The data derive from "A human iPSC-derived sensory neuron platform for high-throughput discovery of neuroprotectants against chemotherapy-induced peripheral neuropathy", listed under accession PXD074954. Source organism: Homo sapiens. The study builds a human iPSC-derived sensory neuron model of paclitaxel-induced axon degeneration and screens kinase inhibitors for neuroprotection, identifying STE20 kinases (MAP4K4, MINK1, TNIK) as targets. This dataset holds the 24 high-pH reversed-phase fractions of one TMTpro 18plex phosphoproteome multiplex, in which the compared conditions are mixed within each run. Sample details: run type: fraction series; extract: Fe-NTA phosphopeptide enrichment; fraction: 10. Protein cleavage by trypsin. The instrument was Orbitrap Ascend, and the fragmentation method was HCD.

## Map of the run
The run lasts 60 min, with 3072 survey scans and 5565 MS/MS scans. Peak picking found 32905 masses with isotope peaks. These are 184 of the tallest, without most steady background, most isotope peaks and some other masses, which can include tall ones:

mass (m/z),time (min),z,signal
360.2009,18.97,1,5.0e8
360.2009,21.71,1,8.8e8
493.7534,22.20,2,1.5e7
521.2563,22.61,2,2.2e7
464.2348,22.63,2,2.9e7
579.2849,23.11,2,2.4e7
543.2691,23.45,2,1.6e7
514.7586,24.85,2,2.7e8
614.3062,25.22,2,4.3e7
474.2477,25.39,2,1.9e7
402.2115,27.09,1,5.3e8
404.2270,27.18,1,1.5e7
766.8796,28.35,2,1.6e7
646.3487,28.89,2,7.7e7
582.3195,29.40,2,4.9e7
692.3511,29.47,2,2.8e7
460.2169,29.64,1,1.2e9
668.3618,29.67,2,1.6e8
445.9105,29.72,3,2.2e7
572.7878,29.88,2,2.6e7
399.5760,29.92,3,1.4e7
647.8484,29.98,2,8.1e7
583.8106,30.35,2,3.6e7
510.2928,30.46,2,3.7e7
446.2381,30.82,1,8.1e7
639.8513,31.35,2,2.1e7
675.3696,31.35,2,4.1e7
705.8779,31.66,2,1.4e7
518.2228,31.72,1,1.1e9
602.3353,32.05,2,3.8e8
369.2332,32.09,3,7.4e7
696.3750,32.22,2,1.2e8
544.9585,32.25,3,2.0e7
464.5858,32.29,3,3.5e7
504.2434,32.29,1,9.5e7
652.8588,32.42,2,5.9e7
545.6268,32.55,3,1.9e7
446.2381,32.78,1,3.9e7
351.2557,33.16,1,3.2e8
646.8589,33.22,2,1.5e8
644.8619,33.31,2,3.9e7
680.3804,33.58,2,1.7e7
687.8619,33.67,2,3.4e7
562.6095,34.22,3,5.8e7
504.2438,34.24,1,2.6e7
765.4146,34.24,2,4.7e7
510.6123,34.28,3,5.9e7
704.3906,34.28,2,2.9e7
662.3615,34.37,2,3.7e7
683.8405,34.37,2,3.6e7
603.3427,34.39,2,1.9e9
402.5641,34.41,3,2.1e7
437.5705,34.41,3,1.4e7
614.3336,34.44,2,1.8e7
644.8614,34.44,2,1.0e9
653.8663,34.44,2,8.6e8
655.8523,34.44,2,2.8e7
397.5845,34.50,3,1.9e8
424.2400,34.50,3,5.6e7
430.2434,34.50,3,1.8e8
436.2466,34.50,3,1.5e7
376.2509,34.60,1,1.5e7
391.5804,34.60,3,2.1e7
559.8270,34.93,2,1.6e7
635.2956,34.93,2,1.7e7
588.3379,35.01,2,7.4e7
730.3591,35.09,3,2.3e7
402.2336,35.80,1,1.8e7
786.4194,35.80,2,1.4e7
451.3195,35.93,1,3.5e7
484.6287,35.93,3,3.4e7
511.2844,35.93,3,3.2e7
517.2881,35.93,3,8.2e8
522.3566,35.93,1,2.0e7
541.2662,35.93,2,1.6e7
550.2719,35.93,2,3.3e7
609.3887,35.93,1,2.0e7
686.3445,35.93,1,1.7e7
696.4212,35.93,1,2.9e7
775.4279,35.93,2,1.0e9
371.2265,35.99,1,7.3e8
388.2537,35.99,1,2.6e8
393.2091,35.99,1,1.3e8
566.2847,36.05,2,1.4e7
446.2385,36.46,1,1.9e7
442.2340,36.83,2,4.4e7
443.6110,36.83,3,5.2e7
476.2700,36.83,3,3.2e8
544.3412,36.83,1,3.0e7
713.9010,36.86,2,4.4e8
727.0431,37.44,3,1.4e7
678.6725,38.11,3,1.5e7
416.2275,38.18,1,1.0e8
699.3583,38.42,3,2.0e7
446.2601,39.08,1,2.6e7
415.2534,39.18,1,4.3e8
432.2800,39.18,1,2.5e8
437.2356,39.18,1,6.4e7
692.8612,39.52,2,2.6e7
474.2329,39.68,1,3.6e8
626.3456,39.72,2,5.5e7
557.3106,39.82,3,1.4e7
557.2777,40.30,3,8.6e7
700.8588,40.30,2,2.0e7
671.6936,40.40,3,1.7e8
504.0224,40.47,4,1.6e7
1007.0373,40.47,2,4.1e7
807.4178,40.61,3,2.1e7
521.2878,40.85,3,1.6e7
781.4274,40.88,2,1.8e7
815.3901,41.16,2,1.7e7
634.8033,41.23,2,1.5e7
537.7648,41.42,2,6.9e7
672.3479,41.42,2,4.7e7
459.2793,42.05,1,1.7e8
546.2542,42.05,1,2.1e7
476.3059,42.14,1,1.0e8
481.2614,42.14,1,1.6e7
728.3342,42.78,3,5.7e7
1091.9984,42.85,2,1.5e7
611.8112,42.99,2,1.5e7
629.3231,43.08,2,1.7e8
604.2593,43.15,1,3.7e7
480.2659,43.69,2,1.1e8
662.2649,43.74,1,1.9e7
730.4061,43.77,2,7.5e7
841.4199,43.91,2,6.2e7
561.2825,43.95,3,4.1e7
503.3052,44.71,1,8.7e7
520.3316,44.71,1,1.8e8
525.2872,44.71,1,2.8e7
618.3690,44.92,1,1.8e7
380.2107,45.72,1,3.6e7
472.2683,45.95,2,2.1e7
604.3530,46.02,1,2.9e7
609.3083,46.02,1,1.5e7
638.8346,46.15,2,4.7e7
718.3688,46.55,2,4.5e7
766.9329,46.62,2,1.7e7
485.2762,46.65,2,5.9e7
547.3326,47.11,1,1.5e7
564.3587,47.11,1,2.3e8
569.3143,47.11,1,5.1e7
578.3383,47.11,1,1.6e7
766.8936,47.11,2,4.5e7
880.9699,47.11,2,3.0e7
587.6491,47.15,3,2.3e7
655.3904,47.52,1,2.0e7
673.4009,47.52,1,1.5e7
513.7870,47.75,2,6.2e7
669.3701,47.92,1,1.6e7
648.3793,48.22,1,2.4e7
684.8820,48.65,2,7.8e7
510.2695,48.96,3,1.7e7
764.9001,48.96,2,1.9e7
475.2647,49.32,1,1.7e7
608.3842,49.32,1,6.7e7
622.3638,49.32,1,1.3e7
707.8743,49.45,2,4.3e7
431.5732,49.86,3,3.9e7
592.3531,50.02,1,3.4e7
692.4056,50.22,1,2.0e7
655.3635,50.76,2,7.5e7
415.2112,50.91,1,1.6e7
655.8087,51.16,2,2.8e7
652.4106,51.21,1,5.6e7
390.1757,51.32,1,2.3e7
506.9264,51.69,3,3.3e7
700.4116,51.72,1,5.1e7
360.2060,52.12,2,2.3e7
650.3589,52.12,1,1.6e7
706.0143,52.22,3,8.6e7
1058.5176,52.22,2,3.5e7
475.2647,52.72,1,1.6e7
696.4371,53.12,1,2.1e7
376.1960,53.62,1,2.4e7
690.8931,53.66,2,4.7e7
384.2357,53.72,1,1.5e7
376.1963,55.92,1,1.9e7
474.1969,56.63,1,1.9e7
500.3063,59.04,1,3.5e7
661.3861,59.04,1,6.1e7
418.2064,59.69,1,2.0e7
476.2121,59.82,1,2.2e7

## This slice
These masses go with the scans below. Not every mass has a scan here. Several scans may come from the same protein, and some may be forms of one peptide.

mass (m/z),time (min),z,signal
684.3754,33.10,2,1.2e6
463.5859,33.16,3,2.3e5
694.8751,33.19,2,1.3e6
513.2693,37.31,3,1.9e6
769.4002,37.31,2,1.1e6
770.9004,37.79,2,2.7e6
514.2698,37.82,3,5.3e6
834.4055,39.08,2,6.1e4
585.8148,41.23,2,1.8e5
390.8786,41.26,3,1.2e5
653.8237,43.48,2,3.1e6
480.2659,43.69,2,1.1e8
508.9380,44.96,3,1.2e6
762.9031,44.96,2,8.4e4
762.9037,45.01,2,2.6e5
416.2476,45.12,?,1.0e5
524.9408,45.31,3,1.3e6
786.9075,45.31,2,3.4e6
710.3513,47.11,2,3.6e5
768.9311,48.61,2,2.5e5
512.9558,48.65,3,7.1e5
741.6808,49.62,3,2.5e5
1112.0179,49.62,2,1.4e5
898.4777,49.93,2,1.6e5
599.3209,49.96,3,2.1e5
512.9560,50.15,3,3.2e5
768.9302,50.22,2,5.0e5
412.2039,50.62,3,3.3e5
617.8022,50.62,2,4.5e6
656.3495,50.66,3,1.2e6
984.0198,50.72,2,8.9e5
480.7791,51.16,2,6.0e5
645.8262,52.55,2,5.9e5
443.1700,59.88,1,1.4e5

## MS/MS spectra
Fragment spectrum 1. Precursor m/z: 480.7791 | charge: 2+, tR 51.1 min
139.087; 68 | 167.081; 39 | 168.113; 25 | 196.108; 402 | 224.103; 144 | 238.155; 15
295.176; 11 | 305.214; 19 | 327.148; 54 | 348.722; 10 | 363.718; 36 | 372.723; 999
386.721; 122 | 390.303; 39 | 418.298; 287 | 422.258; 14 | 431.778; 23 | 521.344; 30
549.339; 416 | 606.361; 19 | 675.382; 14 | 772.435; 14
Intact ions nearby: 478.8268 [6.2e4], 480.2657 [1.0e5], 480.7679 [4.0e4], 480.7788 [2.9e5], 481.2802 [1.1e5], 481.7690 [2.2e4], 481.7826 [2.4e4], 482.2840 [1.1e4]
Matched peaks:
- b1, 418.298
- b2, 549.339
- b3, 606.361
- b4, 675.382
- b5, 772.435
- a1, 390.303
- a2, 521.344
- int(GS(-h2o)P), 224.103
- intact tag, 305.214
What it could be:
1. (tmtpro)-LMGS(-h2o)PVA (highly likely, 90%)
From: Serine/Arginine-related protein 53 (RSRC1, Q96IZ7)

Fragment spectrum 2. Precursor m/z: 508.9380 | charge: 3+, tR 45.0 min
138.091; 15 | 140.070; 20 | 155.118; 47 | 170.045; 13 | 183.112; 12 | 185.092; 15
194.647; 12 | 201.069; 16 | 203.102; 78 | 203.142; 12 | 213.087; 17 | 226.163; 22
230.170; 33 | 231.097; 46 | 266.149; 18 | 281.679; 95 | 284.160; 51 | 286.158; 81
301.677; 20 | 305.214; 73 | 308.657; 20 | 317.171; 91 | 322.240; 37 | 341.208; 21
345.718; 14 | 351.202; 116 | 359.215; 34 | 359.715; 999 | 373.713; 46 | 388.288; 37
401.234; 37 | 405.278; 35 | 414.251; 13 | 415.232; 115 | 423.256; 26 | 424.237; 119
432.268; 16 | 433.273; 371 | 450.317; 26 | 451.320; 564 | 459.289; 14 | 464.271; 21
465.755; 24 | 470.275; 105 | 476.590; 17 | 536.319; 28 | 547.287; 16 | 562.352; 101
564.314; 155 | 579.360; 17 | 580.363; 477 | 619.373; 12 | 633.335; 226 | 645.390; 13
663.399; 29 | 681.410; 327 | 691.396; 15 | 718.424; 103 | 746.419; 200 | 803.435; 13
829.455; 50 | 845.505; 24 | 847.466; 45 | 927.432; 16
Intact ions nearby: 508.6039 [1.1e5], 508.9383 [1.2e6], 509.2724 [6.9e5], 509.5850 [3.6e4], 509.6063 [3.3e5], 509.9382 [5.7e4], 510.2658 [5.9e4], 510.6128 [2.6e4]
Matched peaks:
- y1, 451.320
- y1^2, 226.163
- y2, 580.363
- y3, 681.410
- y3^2, 341.208
- b1, 433.273
- b2, 564.314
- y2-18, 562.352
- y2-18^2, 281.679
- y3-18, 663.399
- b2-17, 547.287
- b3-98, 633.335
- b4-98, 746.419
- b5-98, 847.466
- b5-18, 927.432
- a1, 405.278
- a2, 536.319
- int(TE-28), 203.102
- int(TE-18), 213.087
- int(TE), 231.097
- intact tag, 305.214
What it could be:
1. (tmtpro)-QMS(ph)LTEK(tmtpro) (almost certain, 99%)
From: Disabled homolog 2-interacting protein (DAB2IP, Q5VWQ8)

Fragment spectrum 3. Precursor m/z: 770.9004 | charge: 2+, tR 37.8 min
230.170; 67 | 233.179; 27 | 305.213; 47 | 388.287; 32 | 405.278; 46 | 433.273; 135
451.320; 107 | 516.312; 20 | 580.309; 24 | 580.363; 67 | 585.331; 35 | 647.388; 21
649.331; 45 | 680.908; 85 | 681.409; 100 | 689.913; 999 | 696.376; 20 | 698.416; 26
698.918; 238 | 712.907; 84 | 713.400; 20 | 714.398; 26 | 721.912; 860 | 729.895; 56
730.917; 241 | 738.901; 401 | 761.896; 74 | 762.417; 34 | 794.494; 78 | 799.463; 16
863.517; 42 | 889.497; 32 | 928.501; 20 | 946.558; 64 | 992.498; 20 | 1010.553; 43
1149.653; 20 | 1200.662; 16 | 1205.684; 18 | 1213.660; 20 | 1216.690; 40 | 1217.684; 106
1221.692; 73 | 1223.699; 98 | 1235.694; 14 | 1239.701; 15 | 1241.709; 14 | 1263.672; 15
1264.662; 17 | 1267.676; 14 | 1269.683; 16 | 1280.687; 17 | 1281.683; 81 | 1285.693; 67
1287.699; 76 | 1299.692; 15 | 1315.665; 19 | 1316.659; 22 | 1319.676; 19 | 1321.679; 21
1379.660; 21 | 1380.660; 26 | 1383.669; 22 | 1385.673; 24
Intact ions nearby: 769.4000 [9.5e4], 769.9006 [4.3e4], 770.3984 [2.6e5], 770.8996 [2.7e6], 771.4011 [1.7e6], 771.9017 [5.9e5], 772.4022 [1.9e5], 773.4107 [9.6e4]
Against scan 2, this peptide measures about 15.99 Da heavier. Shared peaks include scan 2's b1, y1, y2 and y3. Shifted by that mass: that scan's b2 to 580.309.
Matched peaks:
- y1, 451.320
- y2, 580.363
- y3, 681.409
- y4, 794.494
- b1, 433.273
- b2, 580.309
- y5-98, 863.517
- y6-98, 1010.553
- b2-64, 516.312
- b3-98, 649.331
- b4-98, 762.417
- b6-98, 992.498
- a1, 405.278
- precursor-98^2, 721.912
- precursor-64^2, 738.901
- precursor-18^2, 761.896
- intact tag, 305.213
What it could be:
1. (tmtpro)-QM(ox)S(ph)LTEK(tmtpro) (almost certain, 99%)
From: Disabled homolog 2-interacting protein (DAB2IP, Q5VWQ8)

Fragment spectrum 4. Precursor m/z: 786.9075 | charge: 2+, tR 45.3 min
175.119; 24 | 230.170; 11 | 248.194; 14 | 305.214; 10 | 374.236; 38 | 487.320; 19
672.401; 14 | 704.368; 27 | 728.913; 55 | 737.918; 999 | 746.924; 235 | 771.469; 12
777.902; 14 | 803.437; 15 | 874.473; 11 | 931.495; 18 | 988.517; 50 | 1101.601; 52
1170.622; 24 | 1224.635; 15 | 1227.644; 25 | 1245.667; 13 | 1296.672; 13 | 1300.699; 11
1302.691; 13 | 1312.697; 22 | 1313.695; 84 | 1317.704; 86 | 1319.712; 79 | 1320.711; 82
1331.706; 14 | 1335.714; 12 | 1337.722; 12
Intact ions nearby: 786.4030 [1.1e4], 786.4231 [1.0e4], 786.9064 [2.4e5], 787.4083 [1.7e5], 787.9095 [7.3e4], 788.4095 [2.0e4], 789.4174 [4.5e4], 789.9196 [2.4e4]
Matched peaks:
- y1, 175.119
- y8, 704.368
- y9, 803.437
- y10, 874.473
- y11, 931.495
- y12, 988.517
- y13, 1101.601
- b2-98, 487.320
- b5-98, 672.401
- b6-98, 771.469
- precursor-98^2, 737.918
- precursor-18^2, 777.902
- intact tag, 305.214
What it could be:
1. (tmtpro)-S(ph)LGGAVGSVASGAR (almost certain, 99%)
From: E3 ubiquitin-protein ligase ZNRF2 (ZNRF2, Q8NHG8)

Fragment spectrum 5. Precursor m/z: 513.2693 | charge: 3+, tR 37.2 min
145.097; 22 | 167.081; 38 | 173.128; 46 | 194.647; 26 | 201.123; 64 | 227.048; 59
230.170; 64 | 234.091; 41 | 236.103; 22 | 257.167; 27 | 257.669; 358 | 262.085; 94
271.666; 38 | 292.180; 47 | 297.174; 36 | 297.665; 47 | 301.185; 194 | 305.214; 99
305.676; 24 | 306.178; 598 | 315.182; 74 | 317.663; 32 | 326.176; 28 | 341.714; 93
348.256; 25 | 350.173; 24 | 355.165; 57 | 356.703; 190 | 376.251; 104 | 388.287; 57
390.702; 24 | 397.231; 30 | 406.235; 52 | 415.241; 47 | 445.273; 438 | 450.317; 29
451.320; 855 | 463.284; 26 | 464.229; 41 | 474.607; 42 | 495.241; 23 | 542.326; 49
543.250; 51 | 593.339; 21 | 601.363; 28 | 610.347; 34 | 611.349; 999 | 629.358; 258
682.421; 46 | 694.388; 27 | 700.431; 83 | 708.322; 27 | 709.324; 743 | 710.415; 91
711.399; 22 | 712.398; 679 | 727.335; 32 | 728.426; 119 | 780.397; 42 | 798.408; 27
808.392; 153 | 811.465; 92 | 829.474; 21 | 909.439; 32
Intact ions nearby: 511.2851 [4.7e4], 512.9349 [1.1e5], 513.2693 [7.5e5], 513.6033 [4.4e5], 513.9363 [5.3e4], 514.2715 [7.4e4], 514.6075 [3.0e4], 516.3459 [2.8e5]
Matched peaks:
- y1, 451.320
- y2, 611.349
- y2^2, 306.178
- y3, 712.398
- y3^2, 356.703
- y4, 811.465
- y4^2, 406.235
- b1, 376.251
- b2, 543.250
- b4, 727.335
- y2-18, 593.339
- y2-17^2, 297.665
- y3-18, 694.388
- y4-18^2, 397.231
- b2-98, 445.273
- b3-98, 542.326
- b4-98, 629.358
- b4-18, 709.324
- b5-98, 728.426
- b5-18, 808.392
- b6-98, 829.474
- b6-18, 909.439
- a1, 348.256
- int(VT-28), 173.128
- int(VT), 201.123
- int(TC(cam)-28), 234.091
- int(TC(cam)), 262.085
- intact tag, 305.214
What it could be:
1. (tmtpro)-AS(ph)PSVTC(cam)K(tmtpro) (almost certain, 99%)
From: Zinc finger protein 609 (ZNF609, O15014)

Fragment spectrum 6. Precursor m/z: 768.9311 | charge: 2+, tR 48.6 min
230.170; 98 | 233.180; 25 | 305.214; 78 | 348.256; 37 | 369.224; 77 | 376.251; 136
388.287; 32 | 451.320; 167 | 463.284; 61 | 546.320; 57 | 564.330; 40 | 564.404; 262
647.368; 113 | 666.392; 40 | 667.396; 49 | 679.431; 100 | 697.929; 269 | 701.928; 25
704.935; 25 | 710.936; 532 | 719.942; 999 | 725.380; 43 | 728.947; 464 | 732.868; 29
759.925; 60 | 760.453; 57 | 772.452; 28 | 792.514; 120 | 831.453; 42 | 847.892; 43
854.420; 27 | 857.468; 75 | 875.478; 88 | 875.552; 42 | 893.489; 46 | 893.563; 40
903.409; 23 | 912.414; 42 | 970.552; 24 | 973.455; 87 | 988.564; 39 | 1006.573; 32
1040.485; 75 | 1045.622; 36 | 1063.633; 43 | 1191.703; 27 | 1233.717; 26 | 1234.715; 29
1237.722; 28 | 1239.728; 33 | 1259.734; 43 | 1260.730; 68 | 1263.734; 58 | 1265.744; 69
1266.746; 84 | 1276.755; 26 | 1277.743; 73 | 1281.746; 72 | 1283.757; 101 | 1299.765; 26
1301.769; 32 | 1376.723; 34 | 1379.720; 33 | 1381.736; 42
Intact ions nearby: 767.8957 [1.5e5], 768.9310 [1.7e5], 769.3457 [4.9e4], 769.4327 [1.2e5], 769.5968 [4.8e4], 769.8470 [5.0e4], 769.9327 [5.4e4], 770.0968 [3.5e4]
Matched peaks:
- y1, 451.320
- y2, 564.404
- y3, 679.431
- y4, 792.514
- b1, 376.251
- b2, 463.284
- b3, 564.330
- b6, 973.455
- y5-98, 875.552
- y7-98, 1063.633
- b3-18, 546.320
- b4-98, 647.368
- b5-98, 760.453
- b6-98, 875.478
- b7-98, 988.564
- a1, 348.256
- precursor-98^2, 719.942
- precursor-18^2, 759.925
- intact tag, 305.214
What it could be:
1. (tmtpro)-ASTT(ph)LDIK(tmtpro) (highly likely, 85%)
2. (tmtpro)-AST(ph)TLDIK(tmtpro) (less likely, 15%)
From: Microtubule-associated protein 1B (MAP1B, P46821)

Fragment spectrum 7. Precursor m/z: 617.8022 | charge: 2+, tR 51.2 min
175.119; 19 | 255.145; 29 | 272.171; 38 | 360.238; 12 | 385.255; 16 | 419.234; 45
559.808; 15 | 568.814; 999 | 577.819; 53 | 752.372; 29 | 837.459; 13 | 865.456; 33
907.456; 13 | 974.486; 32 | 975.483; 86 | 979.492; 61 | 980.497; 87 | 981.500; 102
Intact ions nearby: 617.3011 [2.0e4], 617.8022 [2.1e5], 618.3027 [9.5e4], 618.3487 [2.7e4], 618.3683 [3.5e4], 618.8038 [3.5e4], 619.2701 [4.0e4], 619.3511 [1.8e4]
Matched peaks:
- y1, 175.119
- y2, 272.171
- y3, 385.255
- y2-17, 255.145
- b4-98, 752.372
- b5-98, 865.456
- precursor-98^2, 568.814
What it could be:
1. (tmtpro)-GC(cam)FT(ph)LPR (almost certain, 98%)
From: Segment polarity protein dishevelled homolog DVL-3 (DVL3, Q92997)

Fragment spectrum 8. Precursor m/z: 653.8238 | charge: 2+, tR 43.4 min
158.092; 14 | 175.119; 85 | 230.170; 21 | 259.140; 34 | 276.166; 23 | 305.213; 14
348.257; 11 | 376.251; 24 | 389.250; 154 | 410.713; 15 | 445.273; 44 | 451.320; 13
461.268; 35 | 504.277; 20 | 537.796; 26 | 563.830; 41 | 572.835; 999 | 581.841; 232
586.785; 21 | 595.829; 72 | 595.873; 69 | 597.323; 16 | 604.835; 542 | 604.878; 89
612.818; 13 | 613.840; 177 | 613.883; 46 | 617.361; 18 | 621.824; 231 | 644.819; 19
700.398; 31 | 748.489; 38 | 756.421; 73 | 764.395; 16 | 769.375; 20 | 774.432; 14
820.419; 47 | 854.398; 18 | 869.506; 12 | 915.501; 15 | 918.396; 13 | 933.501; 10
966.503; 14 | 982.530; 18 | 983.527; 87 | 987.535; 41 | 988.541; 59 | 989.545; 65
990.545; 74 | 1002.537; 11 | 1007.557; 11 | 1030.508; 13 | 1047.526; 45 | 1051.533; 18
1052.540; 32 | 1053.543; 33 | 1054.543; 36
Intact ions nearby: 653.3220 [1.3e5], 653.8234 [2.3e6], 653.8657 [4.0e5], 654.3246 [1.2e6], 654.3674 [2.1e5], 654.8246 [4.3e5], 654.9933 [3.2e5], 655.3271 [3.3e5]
Matched peaks:
- y1, 175.119
- y2, 276.166
- y3, 389.250
- y4, 504.277
- y5, 617.361
- y6, 764.395
- b1, 376.251
- b5, 918.396
- y1-17, 158.092
- y2-17, 259.140
- y6-64, 700.398
- b2-98, 445.273
- b5-98, 820.419
- b5-64, 854.398
- b6-98, 933.501
- a1, 348.257
- precursor-98^2, 604.835
- precursor-64^2, 621.824
- precursor-18^2, 644.819
- intact tag, 305.213
What it could be:
1. (tmtpro)-AS(ph)M(ox)LDITR (almost certain, 99%)
From: Tyrosine-protein phosphatase non-receptor type 13 (PTPN13, Q12923)

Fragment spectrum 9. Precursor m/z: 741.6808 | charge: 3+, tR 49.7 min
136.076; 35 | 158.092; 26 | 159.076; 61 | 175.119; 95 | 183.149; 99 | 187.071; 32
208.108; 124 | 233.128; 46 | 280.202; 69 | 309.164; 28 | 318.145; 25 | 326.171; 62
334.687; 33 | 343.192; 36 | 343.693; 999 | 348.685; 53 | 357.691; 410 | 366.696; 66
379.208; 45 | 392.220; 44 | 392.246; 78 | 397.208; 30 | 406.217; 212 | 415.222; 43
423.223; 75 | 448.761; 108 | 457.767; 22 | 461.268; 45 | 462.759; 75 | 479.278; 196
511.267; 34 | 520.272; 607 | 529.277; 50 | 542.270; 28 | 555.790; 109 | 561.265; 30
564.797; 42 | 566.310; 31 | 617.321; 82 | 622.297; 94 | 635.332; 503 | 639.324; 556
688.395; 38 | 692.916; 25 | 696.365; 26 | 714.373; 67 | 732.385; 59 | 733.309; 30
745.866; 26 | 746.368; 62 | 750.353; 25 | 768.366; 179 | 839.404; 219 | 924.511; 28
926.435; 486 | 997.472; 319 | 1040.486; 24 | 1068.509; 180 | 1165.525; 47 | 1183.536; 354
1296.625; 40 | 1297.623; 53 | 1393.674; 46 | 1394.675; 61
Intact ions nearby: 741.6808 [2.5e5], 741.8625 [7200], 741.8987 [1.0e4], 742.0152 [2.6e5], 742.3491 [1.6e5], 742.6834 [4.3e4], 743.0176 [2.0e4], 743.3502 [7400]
Matched peaks:
- y1, 175.119
- y3, 379.208
- y4, 542.270
- y5, 639.324
- y6, 768.366
- y7, 839.404
- y8, 926.435
- y9, 997.472
- y10, 1068.509
- y11, 1183.536
- y12, 1296.625
- y13, 1393.674
- y14^2, 745.866
- b1, 392.246
- b2, 479.278
- b3, 566.310
- b4, 733.309
- y1-17, 158.092
- y5-17, 622.297
- y6-18, 750.353
- y11-18, 1165.525
- b2-18, 461.268
- b4-98, 635.332
- b5-98, 732.385
- int(AS), 159.076
- int(DA), 187.071
- int(PYG), 318.145
- int(PID), 326.171
- int(PIDA), 397.208
- int(PPID), 423.223
- Y immonium, 136.076
- y12+i, 1297.623
- y13+i, 1394.675
What it could be:
1. (tmtpro)-SSSS(ph)PPIDAASAEPYGFR (almost certain, 98%)
From: Microtubule-associated protein 1B (MAP1B, P46821)

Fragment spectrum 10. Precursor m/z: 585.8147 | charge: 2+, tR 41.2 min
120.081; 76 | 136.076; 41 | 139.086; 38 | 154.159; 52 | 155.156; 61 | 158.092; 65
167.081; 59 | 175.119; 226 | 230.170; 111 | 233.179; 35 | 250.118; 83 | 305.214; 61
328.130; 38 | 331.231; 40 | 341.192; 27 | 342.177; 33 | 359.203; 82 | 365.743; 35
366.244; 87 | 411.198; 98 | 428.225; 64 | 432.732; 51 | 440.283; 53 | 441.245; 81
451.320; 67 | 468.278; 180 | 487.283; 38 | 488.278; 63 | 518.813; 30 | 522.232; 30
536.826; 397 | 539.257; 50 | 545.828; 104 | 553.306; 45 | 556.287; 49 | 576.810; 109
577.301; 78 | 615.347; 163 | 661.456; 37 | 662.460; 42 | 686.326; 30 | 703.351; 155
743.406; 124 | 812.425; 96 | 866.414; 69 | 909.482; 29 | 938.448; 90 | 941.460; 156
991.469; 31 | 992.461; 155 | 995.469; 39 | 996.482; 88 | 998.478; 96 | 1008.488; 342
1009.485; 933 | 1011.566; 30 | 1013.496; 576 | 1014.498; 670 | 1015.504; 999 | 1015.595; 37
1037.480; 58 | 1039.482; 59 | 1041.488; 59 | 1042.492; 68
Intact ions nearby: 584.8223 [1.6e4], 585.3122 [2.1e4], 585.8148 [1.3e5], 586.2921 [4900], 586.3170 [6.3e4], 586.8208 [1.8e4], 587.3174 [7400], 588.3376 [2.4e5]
Matched peaks:
- y1, 175.119
- y3, 359.203
- y4, 428.225
- y5, 556.287
- y6, 703.351
- b1, 468.278
- b2, 615.347
- b3, 743.406
- b4, 812.425
- b5, 909.482
- y1-17, 158.092
- y3-18, 341.192
- y3-17, 342.177
- y4-17, 411.198
- y5-17, 539.257
- y6-17, 686.326
- a1, 440.283
- precursor-18^2, 576.810
- precursor-17^2, 577.301
- F immonium, 120.081
- Y immonium, 136.076
- intact tag, 305.214
What it could be:
1. (tmtpro)-YFQS(-h2o)PSR (highly likely, 90%)
From: Serine/arginine-rich splicing factor 7 (SRSF7, Q16629)

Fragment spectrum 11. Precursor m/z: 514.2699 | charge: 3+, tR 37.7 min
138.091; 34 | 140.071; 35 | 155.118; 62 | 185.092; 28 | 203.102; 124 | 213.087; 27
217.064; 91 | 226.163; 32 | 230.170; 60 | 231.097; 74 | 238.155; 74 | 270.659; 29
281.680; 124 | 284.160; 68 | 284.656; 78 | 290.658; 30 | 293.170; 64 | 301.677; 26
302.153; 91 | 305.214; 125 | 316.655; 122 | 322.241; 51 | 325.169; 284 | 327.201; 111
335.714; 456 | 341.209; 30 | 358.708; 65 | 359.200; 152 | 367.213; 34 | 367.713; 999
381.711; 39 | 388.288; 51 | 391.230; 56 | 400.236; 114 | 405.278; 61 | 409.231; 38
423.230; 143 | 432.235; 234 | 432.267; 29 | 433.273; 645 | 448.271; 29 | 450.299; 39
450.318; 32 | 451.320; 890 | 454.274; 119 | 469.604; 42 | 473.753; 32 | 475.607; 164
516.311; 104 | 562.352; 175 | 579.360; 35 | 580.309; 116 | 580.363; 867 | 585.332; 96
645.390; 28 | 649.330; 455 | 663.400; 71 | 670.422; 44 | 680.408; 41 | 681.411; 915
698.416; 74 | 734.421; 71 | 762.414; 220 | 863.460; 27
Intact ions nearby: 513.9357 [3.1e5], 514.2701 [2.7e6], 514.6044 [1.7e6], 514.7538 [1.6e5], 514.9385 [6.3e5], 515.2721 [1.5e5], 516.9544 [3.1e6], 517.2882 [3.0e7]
Same neutral mass as scan 3, at another charge and at about the same time. Shared peaks include scan 3's b1, b2, y1, y2 and y3.
Matched peaks:
- y1, 451.320
- y1^2, 226.163
- y2, 580.363
- y3, 681.411
- y3^2, 341.209
- b1, 433.273
- b2, 580.309
- y2-18, 562.352
- y2-18^2, 281.680
- y3-18, 663.400
- y5-98^2, 432.267
- b2-64, 516.311
- b3-98, 649.330
- b4-98, 762.414
- b5-98, 863.460
- a1, 405.278
- int(TE-28), 203.102
- int(TE-18), 213.087
- int(TE), 231.097
- intact tag, 305.214
What it could be:
1. (tmtpro)-QM(ox)S(ph)LTEK(tmtpro) (almost certain, 99%)
From: Disabled homolog 2-interacting protein (DAB2IP, Q5VWQ8)

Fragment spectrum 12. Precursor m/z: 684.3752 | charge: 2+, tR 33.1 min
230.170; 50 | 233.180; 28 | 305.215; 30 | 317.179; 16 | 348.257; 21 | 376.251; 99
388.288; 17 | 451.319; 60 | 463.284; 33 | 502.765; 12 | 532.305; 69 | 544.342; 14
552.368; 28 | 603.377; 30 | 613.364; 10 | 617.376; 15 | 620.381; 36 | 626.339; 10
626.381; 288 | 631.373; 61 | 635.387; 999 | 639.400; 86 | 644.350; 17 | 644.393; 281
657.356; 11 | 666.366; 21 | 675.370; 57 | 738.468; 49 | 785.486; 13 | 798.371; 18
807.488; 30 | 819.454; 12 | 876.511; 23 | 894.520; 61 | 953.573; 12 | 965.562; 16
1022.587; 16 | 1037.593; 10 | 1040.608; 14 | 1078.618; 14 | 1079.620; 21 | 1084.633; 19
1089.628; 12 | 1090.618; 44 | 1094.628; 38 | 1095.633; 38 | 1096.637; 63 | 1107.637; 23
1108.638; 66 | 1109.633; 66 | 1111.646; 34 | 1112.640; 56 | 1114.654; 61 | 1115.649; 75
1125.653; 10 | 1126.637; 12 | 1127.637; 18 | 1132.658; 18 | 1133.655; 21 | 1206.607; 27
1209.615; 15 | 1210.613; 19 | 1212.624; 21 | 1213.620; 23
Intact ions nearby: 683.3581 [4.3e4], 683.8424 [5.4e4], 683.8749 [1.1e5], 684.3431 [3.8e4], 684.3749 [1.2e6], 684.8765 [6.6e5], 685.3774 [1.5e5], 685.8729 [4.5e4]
Matched peaks:
- y1, 451.319
- y2, 552.368
- y3, 639.400
- y4, 738.468
- b1, 376.251
- b2, 463.284
- y5-98, 807.488
- y6-98, 894.520
- b3-98, 532.305
- b4-98, 631.373
- b5-18, 798.371
- b6-98, 819.454
- a1, 348.257
- precursor-98^2, 635.387
- precursor-18^2, 675.370
- intact tag, 305.215
What it could be:
1. (tmtpro)-ASS(ph)VSTK(tmtpro) (almost certain, 98%)
From: Treacle protein (TCOF1, Q13428) (or a close relative)

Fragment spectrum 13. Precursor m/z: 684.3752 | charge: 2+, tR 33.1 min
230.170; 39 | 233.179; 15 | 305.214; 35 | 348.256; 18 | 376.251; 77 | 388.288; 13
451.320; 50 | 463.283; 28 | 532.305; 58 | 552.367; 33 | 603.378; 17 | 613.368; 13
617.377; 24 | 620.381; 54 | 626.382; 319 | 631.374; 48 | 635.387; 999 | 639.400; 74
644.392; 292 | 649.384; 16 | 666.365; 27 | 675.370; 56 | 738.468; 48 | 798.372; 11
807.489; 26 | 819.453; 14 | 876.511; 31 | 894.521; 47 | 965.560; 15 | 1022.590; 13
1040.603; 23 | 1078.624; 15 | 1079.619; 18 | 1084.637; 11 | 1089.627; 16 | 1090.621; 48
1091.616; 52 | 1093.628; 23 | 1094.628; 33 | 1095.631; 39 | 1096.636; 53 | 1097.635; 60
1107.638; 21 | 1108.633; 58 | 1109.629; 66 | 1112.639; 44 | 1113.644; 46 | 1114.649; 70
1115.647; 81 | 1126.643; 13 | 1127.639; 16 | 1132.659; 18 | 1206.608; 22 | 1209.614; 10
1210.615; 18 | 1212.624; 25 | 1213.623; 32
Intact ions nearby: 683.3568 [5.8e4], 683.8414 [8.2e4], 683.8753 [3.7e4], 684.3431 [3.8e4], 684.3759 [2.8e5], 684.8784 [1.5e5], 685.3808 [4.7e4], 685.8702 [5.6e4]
Same precursor as scan 12 and at about the same time. Shared peaks include scan 12's b1, b2, y1, y2, y3 and y4.
Matched peaks:
- y1, 451.320
- y2, 552.367
- y3, 639.400
- y4, 738.468
- b1, 376.251
- b2, 463.283
- y5-98, 807.489
- y6-98, 894.521
- b3-98, 532.305
- b4-98, 631.374
- b5-18, 798.372
- b6-98, 819.453
- a1, 348.256
- precursor-98^2, 635.387
- precursor-18^2, 675.370
- intact tag, 305.214
What it could be:
1. (tmtpro)-ASS(ph)VSTK(tmtpro) (almost certain, 98%)
From: Treacle protein (TCOF1, Q13428) (or a close relative)

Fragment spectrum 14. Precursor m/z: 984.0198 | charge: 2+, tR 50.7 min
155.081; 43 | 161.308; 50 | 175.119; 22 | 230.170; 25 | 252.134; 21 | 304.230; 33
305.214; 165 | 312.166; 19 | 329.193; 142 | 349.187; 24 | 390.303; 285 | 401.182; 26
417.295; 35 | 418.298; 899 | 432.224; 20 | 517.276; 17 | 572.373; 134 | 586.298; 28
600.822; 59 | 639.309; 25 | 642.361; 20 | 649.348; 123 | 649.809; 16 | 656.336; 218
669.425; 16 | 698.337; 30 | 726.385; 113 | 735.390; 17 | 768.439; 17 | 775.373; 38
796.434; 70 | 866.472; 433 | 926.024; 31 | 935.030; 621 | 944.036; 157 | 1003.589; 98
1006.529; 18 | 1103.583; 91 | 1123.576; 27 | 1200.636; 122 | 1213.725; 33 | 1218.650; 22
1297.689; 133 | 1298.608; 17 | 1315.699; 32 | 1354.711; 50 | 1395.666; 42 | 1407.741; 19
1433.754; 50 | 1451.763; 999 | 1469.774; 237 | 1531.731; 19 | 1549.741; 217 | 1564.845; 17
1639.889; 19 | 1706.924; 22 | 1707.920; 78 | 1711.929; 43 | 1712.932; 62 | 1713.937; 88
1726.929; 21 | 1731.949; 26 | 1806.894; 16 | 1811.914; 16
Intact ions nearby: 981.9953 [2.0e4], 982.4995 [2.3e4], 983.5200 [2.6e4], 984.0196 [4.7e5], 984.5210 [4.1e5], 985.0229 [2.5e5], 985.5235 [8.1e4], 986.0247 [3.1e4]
Matched peaks:
- y1, 175.119
- y3, 329.193
- y6, 656.336
- y8, 866.472
- y12, 1298.608
- y12^2, 649.809
- y13, 1395.666
- y13^2, 698.337
- y15, 1549.741
- y15^2, 775.373
- b1, 418.298
- b3, 572.373
- b4, 669.425
- y3-17, 312.166
- y6-17, 639.309
- y10-98, 1006.529
- y11-98, 1103.583
- y12-98, 1200.636
- y12-98^2, 600.822
- y13-98, 1297.689
- y13-98^2, 649.348
- y14-98, 1354.711
- y15-98, 1451.763
- y15-18, 1531.731
- y15-98^2, 726.385
- b8-98, 1003.589
- b10-98, 1213.725
- a1, 390.303
- precursor-98^2, 935.030
- int(PG), 155.081
- int(PGP), 252.134
- int(PGPP), 349.187
- int(PGPPPA), 517.276
- intact tag, 305.214
What it could be:
1. (tmtpro)-LPGPPPAS(ph)PIPTEGPR (almost certain, 99%)
From: Pecanex-like protein 3 (PCNX3, Q9H6A9)

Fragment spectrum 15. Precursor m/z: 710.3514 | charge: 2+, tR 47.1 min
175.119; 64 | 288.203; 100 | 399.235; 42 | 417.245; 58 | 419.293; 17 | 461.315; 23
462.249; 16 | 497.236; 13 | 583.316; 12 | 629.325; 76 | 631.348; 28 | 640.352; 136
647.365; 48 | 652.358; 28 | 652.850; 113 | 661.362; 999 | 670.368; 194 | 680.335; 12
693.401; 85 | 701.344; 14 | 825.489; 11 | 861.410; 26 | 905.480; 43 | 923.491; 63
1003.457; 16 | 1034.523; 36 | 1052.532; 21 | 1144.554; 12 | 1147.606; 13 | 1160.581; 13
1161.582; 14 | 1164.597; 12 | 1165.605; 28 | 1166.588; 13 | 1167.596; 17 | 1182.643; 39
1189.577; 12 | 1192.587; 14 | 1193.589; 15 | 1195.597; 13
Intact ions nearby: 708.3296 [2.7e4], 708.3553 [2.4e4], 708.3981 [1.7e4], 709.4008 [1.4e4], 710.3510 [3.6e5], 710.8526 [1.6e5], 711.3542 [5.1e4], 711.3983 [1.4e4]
Matched peaks:
- y1, 175.119
- y2, 288.203
- y3, 417.245
- y5, 629.325
- b1, 461.315
- b5, 1003.457
- y3-18, 399.235
- y7-98, 861.410
- b3-98, 693.401
- b5-98, 905.480
- b6-98, 1034.523
- b7-98, 1147.606
- precursor-98^2, 661.362
- precursor-18^2, 701.344
What it could be:
1. (tmtpro)-RYS(ph)PDELR (almost certain, 99%)
From: PHD finger protein 10 (PHF10, Q8WUB8)

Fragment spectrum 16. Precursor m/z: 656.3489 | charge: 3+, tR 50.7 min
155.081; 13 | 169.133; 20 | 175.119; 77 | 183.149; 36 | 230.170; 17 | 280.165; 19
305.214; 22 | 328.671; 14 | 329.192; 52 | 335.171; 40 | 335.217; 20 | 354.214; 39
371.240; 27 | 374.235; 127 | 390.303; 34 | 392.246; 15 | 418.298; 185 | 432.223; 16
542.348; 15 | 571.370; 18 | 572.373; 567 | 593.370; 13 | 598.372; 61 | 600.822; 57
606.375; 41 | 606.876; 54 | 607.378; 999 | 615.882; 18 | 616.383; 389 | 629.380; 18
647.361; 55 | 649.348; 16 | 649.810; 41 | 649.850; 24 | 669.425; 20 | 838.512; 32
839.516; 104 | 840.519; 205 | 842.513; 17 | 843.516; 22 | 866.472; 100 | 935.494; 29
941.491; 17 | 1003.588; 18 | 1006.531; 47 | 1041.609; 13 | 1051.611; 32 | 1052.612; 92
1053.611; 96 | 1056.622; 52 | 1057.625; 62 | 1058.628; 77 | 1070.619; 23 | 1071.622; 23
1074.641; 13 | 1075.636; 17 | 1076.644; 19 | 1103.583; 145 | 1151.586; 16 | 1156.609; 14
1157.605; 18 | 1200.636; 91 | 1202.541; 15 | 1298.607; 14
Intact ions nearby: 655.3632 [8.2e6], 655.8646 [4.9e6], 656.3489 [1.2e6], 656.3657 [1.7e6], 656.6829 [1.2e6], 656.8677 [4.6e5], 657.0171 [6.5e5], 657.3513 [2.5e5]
Same neutral mass as scan 14, at another charge and at about the same time. Shared peaks include that scan's b1, b3, b4, y1, y3, y8, y12 and y12^2.
Matched peaks:
- y1, 175.119
- y3, 329.192
- y6^2, 328.671
- y8, 866.472
- y12, 1298.607
- y12^2, 649.810
- b1, 418.298
- b3, 572.373
- b4, 669.425
- y9-98, 935.494
- y10-98, 1006.531
- y11-98, 1103.583
- y12-98, 1200.636
- y12-98^2, 600.822
- y13-98^2, 649.348
- b8-98, 1003.588
- a1, 390.303
- intact tag, 305.214
- y13-98^2+i, 649.850
What it could be:
1. (tmtpro)-LPGPPPAS(ph)PIPTEGPR (almost certain, 99%)
From: Pecanex-like protein 3 (PCNX3, Q9H6A9)

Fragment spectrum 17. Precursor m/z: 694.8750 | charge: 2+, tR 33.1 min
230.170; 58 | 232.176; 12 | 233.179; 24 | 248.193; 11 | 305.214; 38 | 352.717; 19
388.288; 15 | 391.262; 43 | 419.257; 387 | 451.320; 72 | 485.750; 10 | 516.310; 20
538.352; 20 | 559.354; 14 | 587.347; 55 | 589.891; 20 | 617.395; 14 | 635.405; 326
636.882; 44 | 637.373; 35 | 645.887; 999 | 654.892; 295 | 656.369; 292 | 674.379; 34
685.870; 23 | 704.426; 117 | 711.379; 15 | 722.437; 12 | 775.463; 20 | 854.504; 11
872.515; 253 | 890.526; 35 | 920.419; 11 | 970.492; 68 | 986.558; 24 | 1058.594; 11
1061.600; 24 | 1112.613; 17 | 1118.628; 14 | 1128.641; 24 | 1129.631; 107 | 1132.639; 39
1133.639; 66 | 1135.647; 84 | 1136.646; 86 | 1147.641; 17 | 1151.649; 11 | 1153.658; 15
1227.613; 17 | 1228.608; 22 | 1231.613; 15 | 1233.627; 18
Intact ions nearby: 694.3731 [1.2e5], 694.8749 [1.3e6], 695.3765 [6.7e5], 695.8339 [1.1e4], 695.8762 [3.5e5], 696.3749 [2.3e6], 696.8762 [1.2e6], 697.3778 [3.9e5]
Matched peaks:
- y1, 451.320
- y2, 538.352
- y3, 635.405
- y6, 970.492
- y6^2, 485.750
- b1, 419.257
- b2, 516.310
- b3, 587.347
- y3-18, 617.395
- y4-98, 704.426
- y4-98^2, 352.717
- y5-98, 775.463
- y6-98, 872.515
- b4-98, 656.369
- b6-18, 920.419
- a1, 391.262
- a3, 559.354
- precursor-98^2, 645.887
- precursor-18^2, 685.870
- intact tag, 305.214
What it could be:
1. (tmtpro)-NPAS(ph)PSK(tmtpro) (almost certain, 99%)
From: Protein FAM156A/FAM156B (FAM156A, Q8NDB6) (or a close relative)

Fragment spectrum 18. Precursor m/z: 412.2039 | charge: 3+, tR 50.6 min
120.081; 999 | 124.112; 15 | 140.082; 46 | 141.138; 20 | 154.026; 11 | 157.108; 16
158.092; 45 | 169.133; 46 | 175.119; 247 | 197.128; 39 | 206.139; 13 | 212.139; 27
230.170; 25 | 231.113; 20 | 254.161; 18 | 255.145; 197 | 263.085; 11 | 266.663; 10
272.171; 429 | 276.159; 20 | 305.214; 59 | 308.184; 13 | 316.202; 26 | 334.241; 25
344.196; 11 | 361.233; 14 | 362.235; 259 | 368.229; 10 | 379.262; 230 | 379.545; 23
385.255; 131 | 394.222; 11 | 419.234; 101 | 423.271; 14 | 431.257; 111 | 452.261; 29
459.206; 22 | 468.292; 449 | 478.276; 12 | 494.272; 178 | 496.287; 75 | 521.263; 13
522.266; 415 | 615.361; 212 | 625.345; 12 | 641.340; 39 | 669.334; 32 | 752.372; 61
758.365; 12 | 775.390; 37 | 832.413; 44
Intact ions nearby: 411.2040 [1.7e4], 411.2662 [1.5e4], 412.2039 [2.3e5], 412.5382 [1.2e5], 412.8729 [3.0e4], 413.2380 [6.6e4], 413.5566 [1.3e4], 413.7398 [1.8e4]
The same neutral mass as scan 7, at another charge. Shared peaks include that scan's y1, y2 and y3.
Matched peaks:
- y1, 175.119
- y2, 272.171
- y3, 385.255
- b1, 362.235
- b2, 522.266
- b3, 669.334
- y1-18, 157.108
- y1-17, 158.092
- y2-18, 254.161
- y2-17, 255.145
- y3-17, 368.229
- y4-98, 468.292
- y5-98, 615.361
- y5-98^2, 308.184
- y6-98, 775.390
- b4-98, 752.372
- a1, 334.241
- a2, 494.272
- a3, 641.340
- precursor-98^3, 379.545
- F immonium, 120.081
- intact tag, 305.214
What it could be:
1. (tmtpro)-GC(cam)FT(ph)LPR (almost certain, 99%)
From: Segment polarity protein dishevelled homolog DVL-3 (DVL3, Q92997)

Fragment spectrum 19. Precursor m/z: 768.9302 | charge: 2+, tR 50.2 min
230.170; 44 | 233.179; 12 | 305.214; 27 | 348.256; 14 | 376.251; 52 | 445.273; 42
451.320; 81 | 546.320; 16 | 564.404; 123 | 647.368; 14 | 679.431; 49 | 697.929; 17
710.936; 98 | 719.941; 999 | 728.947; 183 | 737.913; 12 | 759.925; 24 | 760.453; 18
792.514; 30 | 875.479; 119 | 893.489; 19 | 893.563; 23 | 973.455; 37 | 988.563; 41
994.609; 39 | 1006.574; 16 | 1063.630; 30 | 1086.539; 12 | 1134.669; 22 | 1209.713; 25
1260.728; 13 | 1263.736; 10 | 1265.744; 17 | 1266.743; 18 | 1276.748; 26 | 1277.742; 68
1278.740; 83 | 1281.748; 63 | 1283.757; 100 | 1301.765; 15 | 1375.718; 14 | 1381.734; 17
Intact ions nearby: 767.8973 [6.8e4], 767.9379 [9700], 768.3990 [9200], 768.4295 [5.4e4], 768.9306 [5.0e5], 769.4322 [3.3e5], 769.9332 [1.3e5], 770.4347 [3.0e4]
Same precursor as scan 6, but 2 min later. A modification may sit on another residue here, which would move the fragments between the two sites. Recurring here: that scan's b1, b6, y1, y2, y3 and y4.
Matched peaks:
- y1, 451.320
- y2, 564.404
- y3, 679.431
- y4, 792.514
- y5, 893.563
- y6, 994.609
- b1, 376.251
- b6, 973.455
- b7, 1086.539
- y7-98, 1063.630
- b2-98, 445.273
- b3-98, 546.320
- b4-98, 647.368
- b5-98, 760.453
- b6-98, 875.479
- b7-98, 988.563
- a1, 348.256
- precursor-98^2, 719.941
- precursor-18^2, 759.925
- intact tag, 305.214
What it could be:
1. (tmtpro)-AS(ph)TTLDIK(tmtpro) (almost certain, 98%)
From: Microtubule-associated protein 1B (MAP1B, P46821)

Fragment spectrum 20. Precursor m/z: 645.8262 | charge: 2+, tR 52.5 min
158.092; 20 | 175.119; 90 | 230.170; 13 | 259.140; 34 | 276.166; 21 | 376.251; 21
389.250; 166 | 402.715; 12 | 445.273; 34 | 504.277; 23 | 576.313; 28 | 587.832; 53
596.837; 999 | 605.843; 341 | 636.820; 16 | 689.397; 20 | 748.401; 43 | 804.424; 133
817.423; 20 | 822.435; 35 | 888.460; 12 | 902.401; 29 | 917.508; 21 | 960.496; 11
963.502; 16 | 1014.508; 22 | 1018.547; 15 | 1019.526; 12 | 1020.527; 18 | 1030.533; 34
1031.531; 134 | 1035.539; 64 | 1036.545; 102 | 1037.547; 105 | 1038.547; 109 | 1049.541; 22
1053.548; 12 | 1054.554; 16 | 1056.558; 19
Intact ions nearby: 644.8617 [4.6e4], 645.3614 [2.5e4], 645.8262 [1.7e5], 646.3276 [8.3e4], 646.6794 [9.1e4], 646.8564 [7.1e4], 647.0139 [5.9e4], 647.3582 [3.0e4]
Compared with scan 8, this peptide measures about 16.00 Da lighter. Shared peaks include scan 8's b1, y1, y2, y3 and y4. Shifted by that mass: scan 8's b5 to 902.401, y6 to 748.401.
Matched peaks:
- y1, 175.119
- y2, 276.166
- y3, 389.250
- y4, 504.277
- y6, 748.401
- b1, 376.251
- b5, 902.401
- y1-17, 158.092
- y2-17, 259.140
- y7-98, 817.423
- b2-98, 445.273
- b3-98, 576.313
- b4-98, 689.397
- b5-98, 804.424
- b6-98, 917.508
- b7-98, 1018.547
- precursor-98^2, 596.837
- precursor-18^2, 636.820
What it could be:
1. (tmtpro)-AS(ph)MLDITR (almost certain, 99%)
From: Tyrosine-protein phosphatase non-receptor type 13 (PTPN13, Q12923)

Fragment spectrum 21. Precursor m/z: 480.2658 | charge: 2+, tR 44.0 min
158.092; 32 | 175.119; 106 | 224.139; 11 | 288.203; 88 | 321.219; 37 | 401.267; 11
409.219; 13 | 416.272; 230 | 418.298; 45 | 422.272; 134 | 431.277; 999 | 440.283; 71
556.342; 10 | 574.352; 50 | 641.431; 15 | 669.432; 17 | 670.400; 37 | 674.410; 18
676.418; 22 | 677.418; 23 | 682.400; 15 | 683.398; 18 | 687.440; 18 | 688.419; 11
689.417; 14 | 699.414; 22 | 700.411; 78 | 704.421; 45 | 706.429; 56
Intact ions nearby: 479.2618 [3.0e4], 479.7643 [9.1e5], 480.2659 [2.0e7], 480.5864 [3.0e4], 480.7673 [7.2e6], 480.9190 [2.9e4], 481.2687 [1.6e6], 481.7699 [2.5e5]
Matched peaks: none made
What it could be: unidentified

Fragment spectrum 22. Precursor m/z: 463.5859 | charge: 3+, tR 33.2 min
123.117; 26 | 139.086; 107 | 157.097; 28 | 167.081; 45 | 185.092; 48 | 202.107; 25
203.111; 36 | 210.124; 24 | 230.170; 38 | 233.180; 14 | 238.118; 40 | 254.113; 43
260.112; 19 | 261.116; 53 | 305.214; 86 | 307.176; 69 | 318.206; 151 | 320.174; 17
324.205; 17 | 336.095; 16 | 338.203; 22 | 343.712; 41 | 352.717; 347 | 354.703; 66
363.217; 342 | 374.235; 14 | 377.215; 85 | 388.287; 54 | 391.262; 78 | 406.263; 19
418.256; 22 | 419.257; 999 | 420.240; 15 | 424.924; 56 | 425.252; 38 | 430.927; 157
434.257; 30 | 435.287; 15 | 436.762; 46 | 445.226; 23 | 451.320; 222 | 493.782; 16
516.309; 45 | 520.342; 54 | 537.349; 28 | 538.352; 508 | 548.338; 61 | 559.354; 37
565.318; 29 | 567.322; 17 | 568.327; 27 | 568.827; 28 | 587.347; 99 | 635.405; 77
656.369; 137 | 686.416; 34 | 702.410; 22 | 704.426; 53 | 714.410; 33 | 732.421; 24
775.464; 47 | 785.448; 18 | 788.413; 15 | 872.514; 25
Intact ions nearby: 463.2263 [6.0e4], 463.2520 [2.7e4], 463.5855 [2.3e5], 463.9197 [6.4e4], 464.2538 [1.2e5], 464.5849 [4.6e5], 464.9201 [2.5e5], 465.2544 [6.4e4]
Same neutral mass as scan 17, at another charge and at about the same time. Recurring here: that scan's b1, b2, b3, y1, y2 and y3.
Matched peaks:
- y1, 451.320
- y2, 538.352
- y3, 635.405
- y3^2, 318.206
- b1, 419.257
- b2, 516.309
- b3, 587.347
- y2-18, 520.342
- y4-98, 704.426
- y4-98^2, 352.717
- y5-98, 775.464
- y6-98, 872.514
- y6-98^2, 436.762
- b4-98, 656.369
- a1, 391.262
- a3, 559.354
- precursor-98^3, 430.927
- int(PS-28), 157.097
- int(PS-18), 167.081
- int(PS), 185.092
- int(PAS(ph)), 336.095
- intact tag, 305.214
What it could be:
1. (tmtpro)-NPAS(ph)PSK(tmtpro) (almost certain, 99%)
From: Protein FAM156A/FAM156B (FAM156A, Q8NDB6) (or a close relative)

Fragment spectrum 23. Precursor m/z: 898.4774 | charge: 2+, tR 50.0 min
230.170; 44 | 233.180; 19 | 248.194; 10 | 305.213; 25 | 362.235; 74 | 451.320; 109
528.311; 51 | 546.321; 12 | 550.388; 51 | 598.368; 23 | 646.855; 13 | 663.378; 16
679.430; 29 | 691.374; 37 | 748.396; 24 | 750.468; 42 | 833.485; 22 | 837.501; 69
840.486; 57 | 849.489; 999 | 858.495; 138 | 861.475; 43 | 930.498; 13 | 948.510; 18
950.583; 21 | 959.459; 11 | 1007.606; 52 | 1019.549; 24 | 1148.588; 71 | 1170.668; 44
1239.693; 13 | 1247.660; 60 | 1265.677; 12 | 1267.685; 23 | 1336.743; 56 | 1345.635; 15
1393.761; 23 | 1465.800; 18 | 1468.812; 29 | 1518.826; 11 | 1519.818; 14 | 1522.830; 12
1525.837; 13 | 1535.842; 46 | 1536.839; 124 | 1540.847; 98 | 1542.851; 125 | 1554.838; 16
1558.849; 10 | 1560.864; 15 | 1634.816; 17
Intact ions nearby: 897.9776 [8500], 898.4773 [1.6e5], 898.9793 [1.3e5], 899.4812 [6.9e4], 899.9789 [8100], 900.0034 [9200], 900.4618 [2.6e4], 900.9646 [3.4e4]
Matched peaks:
- y1, 451.320
- y2, 550.388
- y3, 679.430
- y4, 750.468
- y5, 837.501
- y6, 950.583
- y7, 1007.606
- y8, 1170.668
- b1, 362.235
- b6, 959.459
- b10, 1345.635
- y9-98, 1239.693
- y10-98, 1336.743
- b3-98, 528.311
- b4-98, 691.374
- b5-98, 748.396
- b6-98, 861.475
- b7-98, 948.510
- b8-98, 1019.549
- b9-98, 1148.588
- b10-98, 1247.660
- precursor-98^2, 849.489
- intact tag, 305.213
What it could be:
1. (tmtpro)-GPS(ph)YGLSAEVK(tmtpro) (almost certain, 99%)
From: Calponin-3 (CNN3, Q15417) (or a close relative)

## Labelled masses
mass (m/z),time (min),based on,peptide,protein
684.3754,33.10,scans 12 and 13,(tmtpro)-ASS(ph)VSTK(tmtpro),TCOF1 (or a close relative)
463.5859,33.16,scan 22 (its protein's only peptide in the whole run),(tmtpro)-NPAS(ph)PSK(tmtpro),FAM156A (or a close relative) (rests on one peptide)
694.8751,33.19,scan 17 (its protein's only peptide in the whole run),(tmtpro)-NPAS(ph)PSK(tmtpro),FAM156A (or a close relative) (rests on one peptide)
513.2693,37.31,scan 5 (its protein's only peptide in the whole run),(tmtpro)-AS(ph)PSVTC(cam)K(tmtpro),ZNF609 (rests on one peptide)
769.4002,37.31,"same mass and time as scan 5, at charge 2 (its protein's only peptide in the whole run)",(tmtpro)-AS(ph)PSVTC(cam)K(tmtpro),ZNF609 (rests on one peptide)
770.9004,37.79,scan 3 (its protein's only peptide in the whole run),(tmtpro)-QM(ox)S(ph)LTEK(tmtpro),DAB2IP (rests on one peptide)
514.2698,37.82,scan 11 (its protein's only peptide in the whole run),(tmtpro)-QM(ox)S(ph)LTEK(tmtpro),DAB2IP (rests on one peptide)
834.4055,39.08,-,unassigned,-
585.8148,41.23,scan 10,(tmtpro)-YFQS(-h2o)PSR,SRSF7
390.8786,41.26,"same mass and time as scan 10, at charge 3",(tmtpro)-YFQS(-h2o)PSR,SRSF7
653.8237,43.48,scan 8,(tmtpro)-AS(ph)M(ox)LDITR,PTPN13
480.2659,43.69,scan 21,unassigned,-
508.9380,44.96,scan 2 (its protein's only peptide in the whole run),(tmtpro)-QMS(ph)LTEK(tmtpro),DAB2IP (rests on one peptide)
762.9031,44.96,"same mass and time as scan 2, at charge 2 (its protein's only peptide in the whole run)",(tmtpro)-QMS(ph)LTEK(tmtpro),DAB2IP (rests on one peptide)
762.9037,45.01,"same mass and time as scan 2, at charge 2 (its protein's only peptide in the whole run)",(tmtpro)-QMS(ph)LTEK(tmtpro),DAB2IP (rests on one peptide)
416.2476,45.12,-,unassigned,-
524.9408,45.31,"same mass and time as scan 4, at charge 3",(tmtpro)-S(ph)LGGAVGSVASGAR,ZNRF2
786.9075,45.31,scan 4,(tmtpro)-S(ph)LGGAVGSVASGAR,ZNRF2
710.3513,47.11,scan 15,(tmtpro)-RYS(ph)PDELR,PHF10
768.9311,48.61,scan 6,(tmtpro)-ASTT(ph)LDIK(tmtpro) (site uncertain),MAP1B
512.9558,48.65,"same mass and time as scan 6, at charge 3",(tmtpro)-ASTT(ph)LDIK(tmtpro) (site uncertain),MAP1B
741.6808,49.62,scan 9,(tmtpro)-SSSS(ph)PPIDAASAEPYGFR,MAP1B
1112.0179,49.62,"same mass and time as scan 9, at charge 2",(tmtpro)-SSSS(ph)PPIDAASAEPYGFR,MAP1B
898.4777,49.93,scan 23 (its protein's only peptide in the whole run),(tmtpro)-GPS(ph)YGLSAEVK(tmtpro),CNN3 (or a close relative) (rests on one peptide)
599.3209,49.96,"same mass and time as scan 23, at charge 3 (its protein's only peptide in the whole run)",(tmtpro)-GPS(ph)YGLSAEVK(tmtpro),CNN3 (or a close relative) (rests on one peptide)
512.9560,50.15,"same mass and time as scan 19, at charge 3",(tmtpro)-AS(ph)TTLDIK(tmtpro),MAP1B
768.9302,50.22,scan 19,(tmtpro)-AS(ph)TTLDIK(tmtpro),MAP1B
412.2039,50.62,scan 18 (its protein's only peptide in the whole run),(tmtpro)-GC(cam)FT(ph)LPR,DVL3 (rests on one peptide)
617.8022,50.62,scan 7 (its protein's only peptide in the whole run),(tmtpro)-GC(cam)FT(ph)LPR,DVL3 (rests on one peptide)
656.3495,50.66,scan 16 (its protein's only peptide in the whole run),(tmtpro)-LPGPPPAS(ph)PIPTEGPR,PCNX3 (rests on one peptide)
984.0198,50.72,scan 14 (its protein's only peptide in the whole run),(tmtpro)-LPGPPPAS(ph)PIPTEGPR,PCNX3 (rests on one peptide)
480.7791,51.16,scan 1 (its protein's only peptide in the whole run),(tmtpro)-LMGS(-h2o)PVA,RSRC1 (rests on one peptide)
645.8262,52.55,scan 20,(tmtpro)-AS(ph)MLDITR,PTPN13
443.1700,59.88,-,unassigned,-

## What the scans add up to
- Scans 6, 9 and 19: 2 peptides of Microtubule-associated protein 1B (MAP1B, P46821). These scans cover residues 1233-1240 and 1816-1833 of its 2468 residues.